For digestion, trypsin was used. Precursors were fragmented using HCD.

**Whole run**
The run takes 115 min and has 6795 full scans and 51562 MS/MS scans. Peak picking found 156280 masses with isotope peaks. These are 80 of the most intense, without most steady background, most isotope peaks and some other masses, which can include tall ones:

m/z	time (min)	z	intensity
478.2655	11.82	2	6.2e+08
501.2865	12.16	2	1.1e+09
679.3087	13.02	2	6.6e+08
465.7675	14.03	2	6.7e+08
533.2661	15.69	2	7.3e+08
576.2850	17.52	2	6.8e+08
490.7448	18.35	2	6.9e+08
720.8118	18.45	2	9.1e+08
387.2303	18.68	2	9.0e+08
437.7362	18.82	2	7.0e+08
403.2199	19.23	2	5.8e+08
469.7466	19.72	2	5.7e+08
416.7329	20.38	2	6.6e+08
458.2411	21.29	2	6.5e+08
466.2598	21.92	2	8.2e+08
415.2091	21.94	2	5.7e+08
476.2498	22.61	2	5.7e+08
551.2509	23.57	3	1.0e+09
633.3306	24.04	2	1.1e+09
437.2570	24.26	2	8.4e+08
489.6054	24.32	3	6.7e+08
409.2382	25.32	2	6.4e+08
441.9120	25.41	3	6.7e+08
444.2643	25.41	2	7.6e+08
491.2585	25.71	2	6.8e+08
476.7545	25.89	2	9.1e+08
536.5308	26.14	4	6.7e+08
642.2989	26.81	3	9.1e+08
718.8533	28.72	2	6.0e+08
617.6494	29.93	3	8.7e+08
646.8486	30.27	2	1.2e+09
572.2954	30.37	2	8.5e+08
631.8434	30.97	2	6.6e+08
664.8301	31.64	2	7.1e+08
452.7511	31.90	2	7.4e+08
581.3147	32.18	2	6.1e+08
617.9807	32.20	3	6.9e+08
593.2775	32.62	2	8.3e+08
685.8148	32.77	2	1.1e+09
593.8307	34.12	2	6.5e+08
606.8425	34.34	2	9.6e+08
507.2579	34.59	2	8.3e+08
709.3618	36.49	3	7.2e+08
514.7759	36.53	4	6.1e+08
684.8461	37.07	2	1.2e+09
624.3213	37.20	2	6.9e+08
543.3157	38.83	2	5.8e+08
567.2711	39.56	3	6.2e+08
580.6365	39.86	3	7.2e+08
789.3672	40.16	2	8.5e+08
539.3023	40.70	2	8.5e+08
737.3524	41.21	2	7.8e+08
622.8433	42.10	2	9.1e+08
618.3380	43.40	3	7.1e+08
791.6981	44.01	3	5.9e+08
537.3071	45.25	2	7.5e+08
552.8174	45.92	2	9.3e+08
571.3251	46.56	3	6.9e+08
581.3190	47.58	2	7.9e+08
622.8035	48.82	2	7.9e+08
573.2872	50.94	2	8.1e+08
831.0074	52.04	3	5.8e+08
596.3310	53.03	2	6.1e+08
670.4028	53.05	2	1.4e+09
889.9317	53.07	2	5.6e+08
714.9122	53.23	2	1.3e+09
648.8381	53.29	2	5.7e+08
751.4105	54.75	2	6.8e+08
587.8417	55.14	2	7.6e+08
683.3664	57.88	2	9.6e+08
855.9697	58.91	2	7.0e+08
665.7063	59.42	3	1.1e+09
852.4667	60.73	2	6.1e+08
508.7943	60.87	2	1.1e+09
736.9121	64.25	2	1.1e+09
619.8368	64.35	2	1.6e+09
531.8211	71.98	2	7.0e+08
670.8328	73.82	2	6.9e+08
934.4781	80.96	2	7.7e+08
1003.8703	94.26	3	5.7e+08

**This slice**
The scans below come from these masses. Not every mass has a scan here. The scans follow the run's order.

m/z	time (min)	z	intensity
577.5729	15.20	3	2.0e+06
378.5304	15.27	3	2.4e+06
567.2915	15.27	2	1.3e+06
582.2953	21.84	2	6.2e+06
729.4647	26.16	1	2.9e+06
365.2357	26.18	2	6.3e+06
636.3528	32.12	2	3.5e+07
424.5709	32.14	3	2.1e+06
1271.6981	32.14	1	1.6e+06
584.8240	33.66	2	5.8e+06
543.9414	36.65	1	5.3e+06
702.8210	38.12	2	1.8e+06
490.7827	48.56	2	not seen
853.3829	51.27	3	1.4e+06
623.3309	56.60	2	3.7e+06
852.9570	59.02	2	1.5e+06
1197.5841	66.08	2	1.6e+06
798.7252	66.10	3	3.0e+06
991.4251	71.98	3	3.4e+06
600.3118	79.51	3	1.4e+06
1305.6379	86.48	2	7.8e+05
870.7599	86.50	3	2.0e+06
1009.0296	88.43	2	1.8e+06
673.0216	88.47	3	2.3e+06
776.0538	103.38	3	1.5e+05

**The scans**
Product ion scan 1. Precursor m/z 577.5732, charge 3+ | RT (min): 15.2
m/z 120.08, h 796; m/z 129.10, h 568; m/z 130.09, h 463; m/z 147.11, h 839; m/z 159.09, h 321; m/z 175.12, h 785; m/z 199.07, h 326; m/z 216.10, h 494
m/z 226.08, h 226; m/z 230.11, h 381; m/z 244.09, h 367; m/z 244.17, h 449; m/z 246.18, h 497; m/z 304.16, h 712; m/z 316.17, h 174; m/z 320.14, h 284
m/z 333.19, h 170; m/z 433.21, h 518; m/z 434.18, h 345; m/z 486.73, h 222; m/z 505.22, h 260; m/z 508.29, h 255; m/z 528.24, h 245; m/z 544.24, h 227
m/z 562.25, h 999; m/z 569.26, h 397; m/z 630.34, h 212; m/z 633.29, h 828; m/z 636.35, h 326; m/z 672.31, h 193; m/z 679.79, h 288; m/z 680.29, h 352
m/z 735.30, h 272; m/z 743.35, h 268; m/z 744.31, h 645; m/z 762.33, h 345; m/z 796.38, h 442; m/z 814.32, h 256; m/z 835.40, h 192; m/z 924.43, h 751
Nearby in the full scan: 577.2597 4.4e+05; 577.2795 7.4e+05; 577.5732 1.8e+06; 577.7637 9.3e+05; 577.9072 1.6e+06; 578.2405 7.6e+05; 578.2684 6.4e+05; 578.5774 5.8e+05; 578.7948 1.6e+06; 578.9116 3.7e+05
Potential peptides: unidentified

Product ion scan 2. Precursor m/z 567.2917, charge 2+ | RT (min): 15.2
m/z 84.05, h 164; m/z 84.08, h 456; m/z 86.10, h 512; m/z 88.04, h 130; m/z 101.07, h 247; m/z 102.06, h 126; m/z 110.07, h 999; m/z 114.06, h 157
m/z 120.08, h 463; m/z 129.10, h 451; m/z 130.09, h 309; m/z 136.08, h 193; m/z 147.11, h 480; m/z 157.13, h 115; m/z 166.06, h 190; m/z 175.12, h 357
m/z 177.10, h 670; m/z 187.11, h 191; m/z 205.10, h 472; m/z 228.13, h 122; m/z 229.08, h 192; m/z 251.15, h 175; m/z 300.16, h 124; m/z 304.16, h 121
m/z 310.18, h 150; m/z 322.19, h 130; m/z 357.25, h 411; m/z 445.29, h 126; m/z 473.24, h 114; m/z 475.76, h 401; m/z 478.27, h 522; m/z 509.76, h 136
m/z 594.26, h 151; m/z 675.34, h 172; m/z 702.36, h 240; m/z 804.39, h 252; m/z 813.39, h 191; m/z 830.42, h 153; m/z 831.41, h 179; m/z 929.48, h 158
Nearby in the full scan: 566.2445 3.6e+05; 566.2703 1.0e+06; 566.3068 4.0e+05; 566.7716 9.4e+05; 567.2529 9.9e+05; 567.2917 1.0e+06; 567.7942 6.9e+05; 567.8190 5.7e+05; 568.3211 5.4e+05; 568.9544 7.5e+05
Potential peptides:
1. GFVQSHPAYK, probability 99%
Annotated peaks: 147.11 (y1 +K); 310.18 (y2 +Y); 478.27 (y4 +PA); 702.36 (y6 +SH); 830.42 (y7 +Q); 929.48 (y8 +V); 205.10 (b2 +GF); 304.16 (b3 +V); 129.10 (y1-18); 130.09 (y1-17); 813.39 (y7-17); 177.10 (a2); 228.13 (internal VQ); 84.05 (immonium Q-17); 84.08 (immonium K-17); 101.07 (immonium Q); 110.07 (immonium H); 120.08 (immonium F); 136.08 (immonium Y)

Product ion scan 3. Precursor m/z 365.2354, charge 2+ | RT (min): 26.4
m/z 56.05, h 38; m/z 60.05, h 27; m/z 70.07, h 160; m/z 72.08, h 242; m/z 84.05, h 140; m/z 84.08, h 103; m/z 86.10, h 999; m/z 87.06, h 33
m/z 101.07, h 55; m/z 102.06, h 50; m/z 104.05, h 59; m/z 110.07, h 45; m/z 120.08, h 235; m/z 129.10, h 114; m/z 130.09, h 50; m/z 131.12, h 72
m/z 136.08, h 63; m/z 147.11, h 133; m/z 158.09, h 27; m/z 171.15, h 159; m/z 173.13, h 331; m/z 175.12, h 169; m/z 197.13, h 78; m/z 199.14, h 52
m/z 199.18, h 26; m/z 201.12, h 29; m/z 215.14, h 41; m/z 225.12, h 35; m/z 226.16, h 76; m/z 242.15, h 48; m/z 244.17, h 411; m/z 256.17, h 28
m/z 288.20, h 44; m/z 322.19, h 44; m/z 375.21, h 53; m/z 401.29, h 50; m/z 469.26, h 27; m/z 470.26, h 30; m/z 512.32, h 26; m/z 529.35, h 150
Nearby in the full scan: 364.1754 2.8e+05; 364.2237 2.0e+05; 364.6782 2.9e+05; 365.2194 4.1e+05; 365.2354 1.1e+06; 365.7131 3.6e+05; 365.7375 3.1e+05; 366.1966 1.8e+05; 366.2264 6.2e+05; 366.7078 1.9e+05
Potential peptides:
1. TVGALLR, probability 95%
Annotated peaks: 175.12 (y1 +R); 288.20 (y2 +L); 401.29 (y3 +L); 529.35 (y5 +GA); 201.12 (b2 +TV); 158.09 (y1-17); 512.32 (y5-17); 173.13 (a2); 242.15 (internal GAL); 72.08 (immonium V); 86.10 (immonium L/I)

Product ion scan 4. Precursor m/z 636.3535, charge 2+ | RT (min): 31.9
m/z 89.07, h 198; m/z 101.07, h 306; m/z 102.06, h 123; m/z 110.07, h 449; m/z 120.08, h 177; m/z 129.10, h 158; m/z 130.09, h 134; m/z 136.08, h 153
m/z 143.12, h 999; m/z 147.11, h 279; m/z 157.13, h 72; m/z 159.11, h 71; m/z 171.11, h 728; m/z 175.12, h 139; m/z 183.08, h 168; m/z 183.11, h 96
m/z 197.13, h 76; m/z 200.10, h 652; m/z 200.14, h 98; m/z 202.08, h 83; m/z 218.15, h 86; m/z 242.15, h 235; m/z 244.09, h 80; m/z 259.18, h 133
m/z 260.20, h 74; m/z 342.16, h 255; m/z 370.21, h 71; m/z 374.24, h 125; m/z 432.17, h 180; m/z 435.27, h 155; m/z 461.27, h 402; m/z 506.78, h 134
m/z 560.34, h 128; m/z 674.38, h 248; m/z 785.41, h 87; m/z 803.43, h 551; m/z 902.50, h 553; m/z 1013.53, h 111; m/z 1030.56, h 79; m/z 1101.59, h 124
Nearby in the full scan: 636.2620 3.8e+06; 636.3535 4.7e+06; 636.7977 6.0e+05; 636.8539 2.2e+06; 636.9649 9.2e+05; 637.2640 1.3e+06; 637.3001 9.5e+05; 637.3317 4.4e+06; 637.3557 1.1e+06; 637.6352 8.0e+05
Potential peptides:
1. GIAQVENVSNIK, probability 99%
Annotated peaks: 147.11 (y1 +K); 260.20 (y2 +I); 374.24 (y3 +N); 461.27 (y4 +S); 560.34 (y5 +V); 674.38 (y6 +N); 803.43 (y7 +E); 902.50 (y8 +V); 1030.56 (y9 +Q); 1101.59 (y10 +A); 171.11 (b2 +GI); 242.15 (b3 +A); 370.21 (b4 +Q); 129.10 (y1-18); 130.09 (y1-17); 785.41 (y7-18); 1013.53 (y9-17); 506.78 (y9-18(2+)); 143.12 (a2); 200.10 (internal AQ); 202.08 (internal SN); 244.09 (internal EN); 101.07 (immonium Q); 102.06 (immonium E)

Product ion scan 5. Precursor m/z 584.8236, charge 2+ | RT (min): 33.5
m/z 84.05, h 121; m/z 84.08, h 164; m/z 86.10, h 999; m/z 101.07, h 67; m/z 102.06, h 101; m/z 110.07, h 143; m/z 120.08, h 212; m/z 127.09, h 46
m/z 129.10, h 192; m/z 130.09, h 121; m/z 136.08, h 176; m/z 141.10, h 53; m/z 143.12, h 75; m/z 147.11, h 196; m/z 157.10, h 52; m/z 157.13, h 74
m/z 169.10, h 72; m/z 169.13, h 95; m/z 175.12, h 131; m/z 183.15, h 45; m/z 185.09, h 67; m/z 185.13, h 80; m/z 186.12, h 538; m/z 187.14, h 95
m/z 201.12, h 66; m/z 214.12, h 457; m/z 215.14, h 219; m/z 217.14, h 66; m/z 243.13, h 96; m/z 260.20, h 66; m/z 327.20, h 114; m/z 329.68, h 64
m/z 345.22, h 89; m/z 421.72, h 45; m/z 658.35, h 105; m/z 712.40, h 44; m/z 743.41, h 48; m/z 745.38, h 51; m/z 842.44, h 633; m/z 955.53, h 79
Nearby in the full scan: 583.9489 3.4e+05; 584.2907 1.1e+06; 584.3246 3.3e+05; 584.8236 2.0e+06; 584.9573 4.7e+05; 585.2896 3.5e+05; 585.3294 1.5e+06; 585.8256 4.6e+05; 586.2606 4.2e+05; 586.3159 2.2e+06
Potential peptides:
1. NVLPSPTDVAR, probability 99%
Annotated peaks: 175.12 (y1 +R); 345.22 (y3 +VA); 658.35 (y6 +PTD); 329.68 (y6(2+)); 745.38 (y7 +S); 842.44 (y8 +P); 421.72 (y8(2+)); 955.53 (y9 +L); 214.12 (b2 +NV); 327.20 (b3 +L); 186.12 (a2); 157.10 (internal PS-28); 185.09 (internal PS); 86.10 (immonium L/I)

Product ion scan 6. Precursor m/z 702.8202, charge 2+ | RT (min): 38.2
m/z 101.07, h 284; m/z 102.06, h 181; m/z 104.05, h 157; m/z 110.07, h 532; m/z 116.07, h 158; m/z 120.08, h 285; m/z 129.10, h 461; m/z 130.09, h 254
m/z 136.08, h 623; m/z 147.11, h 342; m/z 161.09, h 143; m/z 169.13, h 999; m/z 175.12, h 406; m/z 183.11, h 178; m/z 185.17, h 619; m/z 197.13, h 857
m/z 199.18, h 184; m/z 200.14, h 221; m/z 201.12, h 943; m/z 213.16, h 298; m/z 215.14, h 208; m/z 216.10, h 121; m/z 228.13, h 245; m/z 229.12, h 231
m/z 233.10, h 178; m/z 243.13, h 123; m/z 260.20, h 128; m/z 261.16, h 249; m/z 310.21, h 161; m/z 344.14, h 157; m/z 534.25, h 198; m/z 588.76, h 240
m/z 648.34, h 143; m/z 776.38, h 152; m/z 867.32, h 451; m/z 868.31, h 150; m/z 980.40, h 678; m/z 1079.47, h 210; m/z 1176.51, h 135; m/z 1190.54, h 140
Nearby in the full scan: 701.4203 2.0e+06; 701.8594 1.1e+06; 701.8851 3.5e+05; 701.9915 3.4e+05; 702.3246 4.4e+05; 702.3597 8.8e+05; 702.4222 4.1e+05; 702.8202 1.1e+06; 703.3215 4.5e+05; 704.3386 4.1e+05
Potential peptides:
1. DIPVLSDC(+57.02)DNEK, probability 90%
Annotated peaks: 147.11 (y1 +K); 867.32 (y7); 980.40 (y8 +L); 1079.47 (y9 +V); 1176.51 (y10 +P); 588.76 (y10(2+)); 229.12 (b2 +DI); 129.10 (y1-18); 130.09 (y1-17); 201.12 (a2); 310.21 (internal IPV); 102.06 (immonium E)

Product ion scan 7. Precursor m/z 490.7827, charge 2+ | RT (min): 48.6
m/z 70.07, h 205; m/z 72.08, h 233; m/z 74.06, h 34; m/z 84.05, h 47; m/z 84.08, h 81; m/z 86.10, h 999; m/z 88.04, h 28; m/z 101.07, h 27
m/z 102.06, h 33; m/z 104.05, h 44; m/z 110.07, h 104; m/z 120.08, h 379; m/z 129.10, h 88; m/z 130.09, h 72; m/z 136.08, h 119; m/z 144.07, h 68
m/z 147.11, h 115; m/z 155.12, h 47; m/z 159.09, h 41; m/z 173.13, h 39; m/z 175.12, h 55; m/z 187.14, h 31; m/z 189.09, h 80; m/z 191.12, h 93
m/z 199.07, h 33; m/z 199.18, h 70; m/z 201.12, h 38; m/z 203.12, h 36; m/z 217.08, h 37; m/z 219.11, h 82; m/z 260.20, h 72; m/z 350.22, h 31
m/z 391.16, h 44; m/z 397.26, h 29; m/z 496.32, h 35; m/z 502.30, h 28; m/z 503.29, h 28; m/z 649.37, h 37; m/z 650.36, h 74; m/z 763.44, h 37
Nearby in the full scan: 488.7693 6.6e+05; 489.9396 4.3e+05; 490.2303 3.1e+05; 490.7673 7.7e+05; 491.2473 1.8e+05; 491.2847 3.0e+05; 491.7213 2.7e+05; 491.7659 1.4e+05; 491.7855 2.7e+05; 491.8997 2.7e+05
Potential peptides:
1. FALFANAVK, probability 98%
Annotated peaks: 147.11 (y1 +K); 502.30 (y5); 649.37 (y6 +F); 219.11 (b2 +FA); 129.10 (y1-18); 130.09 (y1-17); 191.12 (a2); 72.08 (immonium V); 84.08 (immonium K-17); 86.10 (immonium L/I); 120.08 (immonium F)

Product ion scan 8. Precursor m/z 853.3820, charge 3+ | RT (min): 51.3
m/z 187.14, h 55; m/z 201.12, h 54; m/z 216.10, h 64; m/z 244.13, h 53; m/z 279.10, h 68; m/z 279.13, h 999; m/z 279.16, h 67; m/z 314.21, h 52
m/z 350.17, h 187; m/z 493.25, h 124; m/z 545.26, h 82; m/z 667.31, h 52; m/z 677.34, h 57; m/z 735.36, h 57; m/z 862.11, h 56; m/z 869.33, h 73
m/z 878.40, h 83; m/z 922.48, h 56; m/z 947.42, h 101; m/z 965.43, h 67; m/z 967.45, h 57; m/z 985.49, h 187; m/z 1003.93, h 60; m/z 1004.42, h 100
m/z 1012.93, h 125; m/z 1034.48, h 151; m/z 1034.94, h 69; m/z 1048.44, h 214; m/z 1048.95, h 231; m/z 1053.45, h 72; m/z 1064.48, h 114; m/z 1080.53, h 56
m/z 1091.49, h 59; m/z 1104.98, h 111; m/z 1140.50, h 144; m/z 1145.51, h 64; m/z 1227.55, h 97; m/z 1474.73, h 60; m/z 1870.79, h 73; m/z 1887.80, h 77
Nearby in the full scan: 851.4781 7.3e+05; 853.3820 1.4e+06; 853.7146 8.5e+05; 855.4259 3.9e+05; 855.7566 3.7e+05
Potential peptides:
1. KTDAEGEFSVYGEEDETHAIAPY, probability 99%
Annotated peaks: 279.13 (y2 +PY); 350.17 (y3 +A); 1145.51 (y10); 545.26 (b5); 878.40 (b8 +GEF); 965.43 (b9 +S); 1064.48 (b10 +V); 1227.55 (b11 +Y); 1887.80 (b17); 1012.93 (b18(2+) +H); 1048.44 (b19(2+) +A); 1104.98 (b20(2+) +I); 1140.50 (b21(2+) +A); 947.42 (b9-18); 1003.93 (b18-18(2+)); 1004.42 (b18-17(2+))

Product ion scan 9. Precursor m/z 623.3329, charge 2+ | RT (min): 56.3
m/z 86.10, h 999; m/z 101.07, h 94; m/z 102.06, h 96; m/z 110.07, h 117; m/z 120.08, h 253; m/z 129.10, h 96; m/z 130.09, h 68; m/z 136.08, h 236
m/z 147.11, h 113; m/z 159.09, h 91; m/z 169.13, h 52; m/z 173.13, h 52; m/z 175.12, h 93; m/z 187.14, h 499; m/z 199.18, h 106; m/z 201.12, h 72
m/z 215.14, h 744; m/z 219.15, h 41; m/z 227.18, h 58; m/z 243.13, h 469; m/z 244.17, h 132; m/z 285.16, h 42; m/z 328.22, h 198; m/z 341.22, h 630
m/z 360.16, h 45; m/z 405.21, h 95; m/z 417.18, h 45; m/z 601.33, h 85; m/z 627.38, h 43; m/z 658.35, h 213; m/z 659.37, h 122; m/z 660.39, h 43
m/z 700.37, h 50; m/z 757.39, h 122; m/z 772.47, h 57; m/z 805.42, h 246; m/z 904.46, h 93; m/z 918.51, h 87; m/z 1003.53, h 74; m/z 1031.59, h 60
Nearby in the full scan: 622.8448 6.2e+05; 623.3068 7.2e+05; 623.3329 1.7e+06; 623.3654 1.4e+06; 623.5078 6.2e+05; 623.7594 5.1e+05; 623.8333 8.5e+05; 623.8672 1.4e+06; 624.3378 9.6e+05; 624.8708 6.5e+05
Potential peptides:
1. IEVFGPFDPPK, probability 99%
Annotated peaks: 147.11 (y1 +K); 244.17 (y2 +P); 341.22 (y3 +P); 700.37 (y6 +PFD); 757.39 (y7 +G); 904.46 (y8 +F); 1003.53 (y9 +V); 243.13 (b2 +IE); 129.10 (y1-18); 130.09 (y1-17); 215.14 (a2); 360.16 (internal PFD); 417.18 (internal GPFD); 86.10 (immonium L/I); 102.06 (immonium E); 120.08 (immonium F)
Another precursor seems to contribute: TLLLFGPVNSGK [z=2] - 328.22 (b3); 405.21 (y4); 601.33 (y6); 658.35 (y7); 805.42 (y8); 918.51 (y9); 1031.59 (y10)

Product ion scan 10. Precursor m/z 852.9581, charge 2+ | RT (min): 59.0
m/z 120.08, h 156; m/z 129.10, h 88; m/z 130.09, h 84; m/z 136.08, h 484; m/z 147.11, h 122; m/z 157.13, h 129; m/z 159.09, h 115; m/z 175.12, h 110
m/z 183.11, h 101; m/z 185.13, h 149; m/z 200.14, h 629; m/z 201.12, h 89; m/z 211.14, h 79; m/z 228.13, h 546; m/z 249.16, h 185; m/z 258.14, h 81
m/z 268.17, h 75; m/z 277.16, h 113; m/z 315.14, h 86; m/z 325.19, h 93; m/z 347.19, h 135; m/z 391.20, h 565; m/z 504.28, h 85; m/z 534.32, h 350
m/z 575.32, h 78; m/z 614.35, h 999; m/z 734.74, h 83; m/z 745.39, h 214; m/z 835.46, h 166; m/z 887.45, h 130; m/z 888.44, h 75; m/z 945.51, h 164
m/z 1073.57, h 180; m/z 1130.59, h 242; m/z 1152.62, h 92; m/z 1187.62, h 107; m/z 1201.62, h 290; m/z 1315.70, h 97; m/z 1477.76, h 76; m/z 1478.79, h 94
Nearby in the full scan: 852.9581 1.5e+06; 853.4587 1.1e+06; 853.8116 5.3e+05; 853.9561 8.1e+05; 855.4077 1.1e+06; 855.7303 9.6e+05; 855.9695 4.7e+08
Potential peptides:
1. NIYLAGGASLMPGIAEK, probability 99%
Annotated peaks: 147.11 (y1 +K); 347.19 (y3 +AE); 614.35 (y6 +PGI); 745.39 (y7 +M); 945.51 (y9 +SL); 1073.57 (y11 +GA); 1130.59 (y12 +G); 1201.62 (y13 +A); 228.13 (b2 +NI); 391.20 (b3 +Y); 504.28 (b4 +L); 575.32 (b5 +A); 129.10 (y1-18); 130.09 (y1-17); 258.14 (y2-18); 200.14 (a2); 157.13 (internal LA-28); 183.11 (internal SL-18); 185.13 (internal LA); 201.12 (internal SL); 249.16 (internal IY-28); 268.17 (internal PGI); 277.16 (internal IY); 136.08 (immonium Y)

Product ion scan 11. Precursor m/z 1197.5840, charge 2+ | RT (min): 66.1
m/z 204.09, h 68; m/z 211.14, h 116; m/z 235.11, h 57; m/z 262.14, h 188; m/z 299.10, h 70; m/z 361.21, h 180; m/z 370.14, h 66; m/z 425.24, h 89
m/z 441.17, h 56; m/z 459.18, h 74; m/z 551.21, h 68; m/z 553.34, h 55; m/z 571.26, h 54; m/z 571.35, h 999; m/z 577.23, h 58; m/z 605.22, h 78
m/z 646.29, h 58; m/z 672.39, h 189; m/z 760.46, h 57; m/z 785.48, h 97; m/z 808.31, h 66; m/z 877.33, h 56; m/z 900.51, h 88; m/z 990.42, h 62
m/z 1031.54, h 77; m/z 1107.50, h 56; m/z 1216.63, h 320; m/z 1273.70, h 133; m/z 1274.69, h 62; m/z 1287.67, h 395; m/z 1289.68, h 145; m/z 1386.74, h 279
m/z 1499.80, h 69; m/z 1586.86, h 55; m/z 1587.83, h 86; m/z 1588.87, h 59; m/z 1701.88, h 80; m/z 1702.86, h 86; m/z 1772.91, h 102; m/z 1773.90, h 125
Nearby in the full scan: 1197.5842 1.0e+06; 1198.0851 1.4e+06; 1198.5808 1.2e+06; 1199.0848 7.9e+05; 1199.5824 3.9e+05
Potential peptides:
1. YADNSAADSLVAGQMDLTPLVDK, probability 99%
Annotated peaks: 262.14 (y2 +DK); 361.21 (y3 +V); 571.35 (y5 +PL); 672.39 (y6 +T); 785.48 (y7 +L); 900.51 (y8 +D); 1031.54 (y9 +M); 1216.63 (y11 +GQ); 1287.67 (y12 +A); 1386.74 (y13 +V); 1499.80 (y14 +L); 1586.86 (y15 +S); 1701.88 (y16 +D); 1772.91 (y17 +A); 235.11 (b2 +YA); 551.21 (b5 +DNS); 808.31 (b8 +AAD); 1107.50 (b11 +SLV); 553.34 (y5-18); 605.22 (b6-17); 877.33 (b9-18); 990.42 (b10-18); 211.14 (internal PL); 425.24 (internal PLVD); 1773.90 (y17 13C)

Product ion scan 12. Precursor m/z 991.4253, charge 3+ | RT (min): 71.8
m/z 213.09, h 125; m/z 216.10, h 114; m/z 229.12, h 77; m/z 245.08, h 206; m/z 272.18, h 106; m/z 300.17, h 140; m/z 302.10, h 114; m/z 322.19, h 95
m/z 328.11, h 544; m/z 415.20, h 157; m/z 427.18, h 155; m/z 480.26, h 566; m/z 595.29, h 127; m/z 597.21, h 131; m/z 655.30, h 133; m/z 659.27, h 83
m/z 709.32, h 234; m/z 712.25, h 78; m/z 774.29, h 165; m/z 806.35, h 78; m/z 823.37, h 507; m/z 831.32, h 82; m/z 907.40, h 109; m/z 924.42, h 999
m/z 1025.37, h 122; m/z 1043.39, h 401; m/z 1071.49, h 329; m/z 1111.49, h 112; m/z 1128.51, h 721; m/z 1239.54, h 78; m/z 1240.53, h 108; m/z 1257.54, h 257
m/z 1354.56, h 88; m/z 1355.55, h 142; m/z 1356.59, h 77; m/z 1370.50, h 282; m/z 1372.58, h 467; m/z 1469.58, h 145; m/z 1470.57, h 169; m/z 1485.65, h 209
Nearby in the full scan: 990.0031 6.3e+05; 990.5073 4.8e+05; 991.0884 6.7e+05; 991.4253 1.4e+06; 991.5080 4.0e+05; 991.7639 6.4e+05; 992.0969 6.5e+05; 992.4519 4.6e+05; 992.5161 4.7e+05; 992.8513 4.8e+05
Potential peptides: unassigned

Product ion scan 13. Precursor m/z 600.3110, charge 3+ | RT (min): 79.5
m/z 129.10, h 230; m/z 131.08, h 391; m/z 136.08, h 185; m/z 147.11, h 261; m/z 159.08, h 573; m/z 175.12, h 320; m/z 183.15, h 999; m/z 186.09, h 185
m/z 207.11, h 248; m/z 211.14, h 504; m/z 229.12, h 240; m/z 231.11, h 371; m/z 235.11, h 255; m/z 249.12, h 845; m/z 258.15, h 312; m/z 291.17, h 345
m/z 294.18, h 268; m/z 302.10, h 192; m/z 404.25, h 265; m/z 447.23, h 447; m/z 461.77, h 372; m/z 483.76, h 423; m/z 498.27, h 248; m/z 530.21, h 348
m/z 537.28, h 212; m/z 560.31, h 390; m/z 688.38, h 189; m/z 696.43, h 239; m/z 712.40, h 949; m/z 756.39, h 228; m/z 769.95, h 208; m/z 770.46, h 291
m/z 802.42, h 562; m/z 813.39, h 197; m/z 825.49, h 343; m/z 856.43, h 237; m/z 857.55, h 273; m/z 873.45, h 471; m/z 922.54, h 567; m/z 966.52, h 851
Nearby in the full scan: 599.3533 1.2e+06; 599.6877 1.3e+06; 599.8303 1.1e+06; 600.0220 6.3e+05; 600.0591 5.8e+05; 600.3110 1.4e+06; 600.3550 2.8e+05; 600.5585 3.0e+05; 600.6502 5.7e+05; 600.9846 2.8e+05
Potential peptides:
1. IDADDLVALANQLNSAR, probability 90%
Annotated peaks: 175.12 (y1 +R); 447.23 (y4 +NSA); 560.31 (y5 +L); 688.38 (y6 +Q); 802.42 (y7 +N); 873.45 (y8 +A); 229.12 (b2 +ID); 530.21 (b5 +ADD); 813.39 (b8 +LVA); 856.43 (y8-17); 302.10 (internal DAD)
Another precursor seems to contribute: EFPILTGFFK [z=2] - 147.11 (y1); 294.18 (y2); 498.27 (y4); 712.40 (y6); 825.49 (y7); 922.54 (y8)

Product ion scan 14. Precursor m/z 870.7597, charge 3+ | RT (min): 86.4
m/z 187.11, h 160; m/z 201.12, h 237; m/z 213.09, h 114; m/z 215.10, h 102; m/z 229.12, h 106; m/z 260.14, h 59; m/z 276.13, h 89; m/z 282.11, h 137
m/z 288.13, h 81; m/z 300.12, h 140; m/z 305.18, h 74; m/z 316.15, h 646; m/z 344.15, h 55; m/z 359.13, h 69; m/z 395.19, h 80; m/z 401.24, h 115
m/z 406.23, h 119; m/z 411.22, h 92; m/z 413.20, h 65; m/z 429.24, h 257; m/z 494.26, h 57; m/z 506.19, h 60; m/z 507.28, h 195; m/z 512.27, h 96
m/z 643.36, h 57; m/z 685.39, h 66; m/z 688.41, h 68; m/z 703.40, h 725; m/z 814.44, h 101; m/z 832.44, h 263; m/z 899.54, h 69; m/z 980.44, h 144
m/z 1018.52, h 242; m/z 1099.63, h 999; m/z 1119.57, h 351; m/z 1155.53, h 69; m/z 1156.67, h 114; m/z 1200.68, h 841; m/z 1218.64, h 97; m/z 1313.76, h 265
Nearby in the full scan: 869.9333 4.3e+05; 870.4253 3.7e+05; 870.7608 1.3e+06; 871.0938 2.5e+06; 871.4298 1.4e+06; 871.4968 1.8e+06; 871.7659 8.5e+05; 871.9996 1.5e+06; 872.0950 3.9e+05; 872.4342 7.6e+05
Potential peptides:
1. DVFQDDLFPDSLVTWEPVTTGTK, probability 90%
Annotated peaks: 305.18 (y3 +GTK); 406.23 (y4 +T); 507.28 (y5 +T); 703.40 (y7 +PV); 832.44 (y8 +E); 1018.52 (y9 +W); 1119.57 (y10 +T); 1218.64 (y11 +V); 215.10 (b2 +DV); 980.44 (b8); 685.39 (y7-18); 814.44 (y8-18); 187.11 (a2); 282.11 (internal PDS-18); 300.12 (internal PDS); 316.15 (internal DSL); 344.15 (internal DDL); 401.24 (internal SLVT); 413.20 (internal PDSL); 506.19 (internal FQDD); 512.27 (internal PDSLV)

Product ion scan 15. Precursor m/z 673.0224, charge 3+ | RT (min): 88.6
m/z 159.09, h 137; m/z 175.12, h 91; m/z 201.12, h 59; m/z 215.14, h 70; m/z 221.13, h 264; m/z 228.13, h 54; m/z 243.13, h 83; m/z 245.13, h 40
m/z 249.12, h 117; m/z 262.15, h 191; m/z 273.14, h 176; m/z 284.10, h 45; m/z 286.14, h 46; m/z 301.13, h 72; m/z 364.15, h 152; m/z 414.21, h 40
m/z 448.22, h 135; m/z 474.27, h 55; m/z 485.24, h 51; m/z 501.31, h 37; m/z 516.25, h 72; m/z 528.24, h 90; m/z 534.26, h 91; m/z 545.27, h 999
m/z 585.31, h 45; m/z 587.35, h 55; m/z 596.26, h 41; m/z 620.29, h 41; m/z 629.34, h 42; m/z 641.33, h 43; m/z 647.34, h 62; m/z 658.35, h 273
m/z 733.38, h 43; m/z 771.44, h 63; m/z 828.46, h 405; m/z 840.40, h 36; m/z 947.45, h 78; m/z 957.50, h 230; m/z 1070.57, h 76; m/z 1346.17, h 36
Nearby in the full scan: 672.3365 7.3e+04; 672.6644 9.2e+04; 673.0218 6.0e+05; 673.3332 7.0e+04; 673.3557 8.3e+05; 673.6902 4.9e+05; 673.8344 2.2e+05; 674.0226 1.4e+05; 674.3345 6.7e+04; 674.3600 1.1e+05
Potential peptides:
1. TFDIGIWNLEGILPGESR, probability 99%
Annotated peaks: 175.12 (y1 +R); 262.15 (y2 +S); 448.22 (y4 +GE); 545.27 (y5 +P); 273.14 (y5(2+)); 658.35 (y6 +L); 771.44 (y7 +I); 828.46 (y8 +G); 957.50 (y9 +E); 1070.57 (y10 +L); 249.12 (b2 +TF); 364.15 (b3 +D); 534.26 (b5 +IG); 647.34 (b6 +I); 245.13 (y2-17); 528.24 (y5-17); 641.33 (y6-17); 516.25 (b5-18); 629.34 (b6-18); 221.13 (a2); 215.14 (internal LE-28); 228.13 (internal NL); 243.13 (internal LE); 286.14 (internal DIG); 301.13 (internal WN); 159.09 (immonium W)

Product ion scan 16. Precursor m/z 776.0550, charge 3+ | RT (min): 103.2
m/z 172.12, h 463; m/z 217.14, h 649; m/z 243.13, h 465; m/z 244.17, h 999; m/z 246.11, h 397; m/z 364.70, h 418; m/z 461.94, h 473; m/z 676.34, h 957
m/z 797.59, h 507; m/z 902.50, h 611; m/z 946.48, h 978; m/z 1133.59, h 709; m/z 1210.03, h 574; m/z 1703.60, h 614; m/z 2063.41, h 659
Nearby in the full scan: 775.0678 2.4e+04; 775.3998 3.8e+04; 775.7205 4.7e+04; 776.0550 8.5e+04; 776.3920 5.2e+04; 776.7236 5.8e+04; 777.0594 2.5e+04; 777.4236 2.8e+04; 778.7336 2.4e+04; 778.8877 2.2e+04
Potential peptides:
1. MINSSTSLEMVTEIIETMAPK picked at isotope +1, probability 60%
Annotated peaks: 244.17 (y2 +PK); 676.34 (y6); 902.50 (y8 +II); 217.14 (a2)

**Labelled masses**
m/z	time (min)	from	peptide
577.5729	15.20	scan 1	unknown
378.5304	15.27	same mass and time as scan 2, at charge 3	GFVQSHPAYK
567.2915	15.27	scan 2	GFVQSHPAYK
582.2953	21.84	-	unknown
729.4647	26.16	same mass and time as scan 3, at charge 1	TVGALLR
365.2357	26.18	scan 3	TVGALLR
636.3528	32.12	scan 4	GIAQVENVSNIK
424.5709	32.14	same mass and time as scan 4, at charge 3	GIAQVENVSNIK
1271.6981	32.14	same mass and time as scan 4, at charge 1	GIAQVENVSNIK
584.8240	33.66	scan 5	NVLPSPTDVAR
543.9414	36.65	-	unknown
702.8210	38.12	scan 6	DIPVLSDC(+57.02)DNEK
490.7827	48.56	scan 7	FALFANAVK
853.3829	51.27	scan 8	KTDAEGEFSVYGEEDETHAIAPY
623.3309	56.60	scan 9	IEVFGPFDPPK
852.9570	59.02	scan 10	NIYLAGGASLMPGIAEK
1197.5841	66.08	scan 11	YADNSAADSLVAGQMDLTPLVDK
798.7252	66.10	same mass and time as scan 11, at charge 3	YADNSAADSLVAGQMDLTPLVDK
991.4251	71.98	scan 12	unknown
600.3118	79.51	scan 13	IDADDLVALANQLNSAR
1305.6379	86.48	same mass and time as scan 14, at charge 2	DVFQDDLFPDSLVTWEPVTTGTK
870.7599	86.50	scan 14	DVFQDDLFPDSLVTWEPVTTGTK
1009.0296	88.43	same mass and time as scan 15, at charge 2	TFDIGIWNLEGILPGESR
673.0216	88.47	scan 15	TFDIGIWNLEGILPGESR
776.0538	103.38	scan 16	MINSSTSLEMVTEIIETMAPK picked at isotope +1 (uncertain)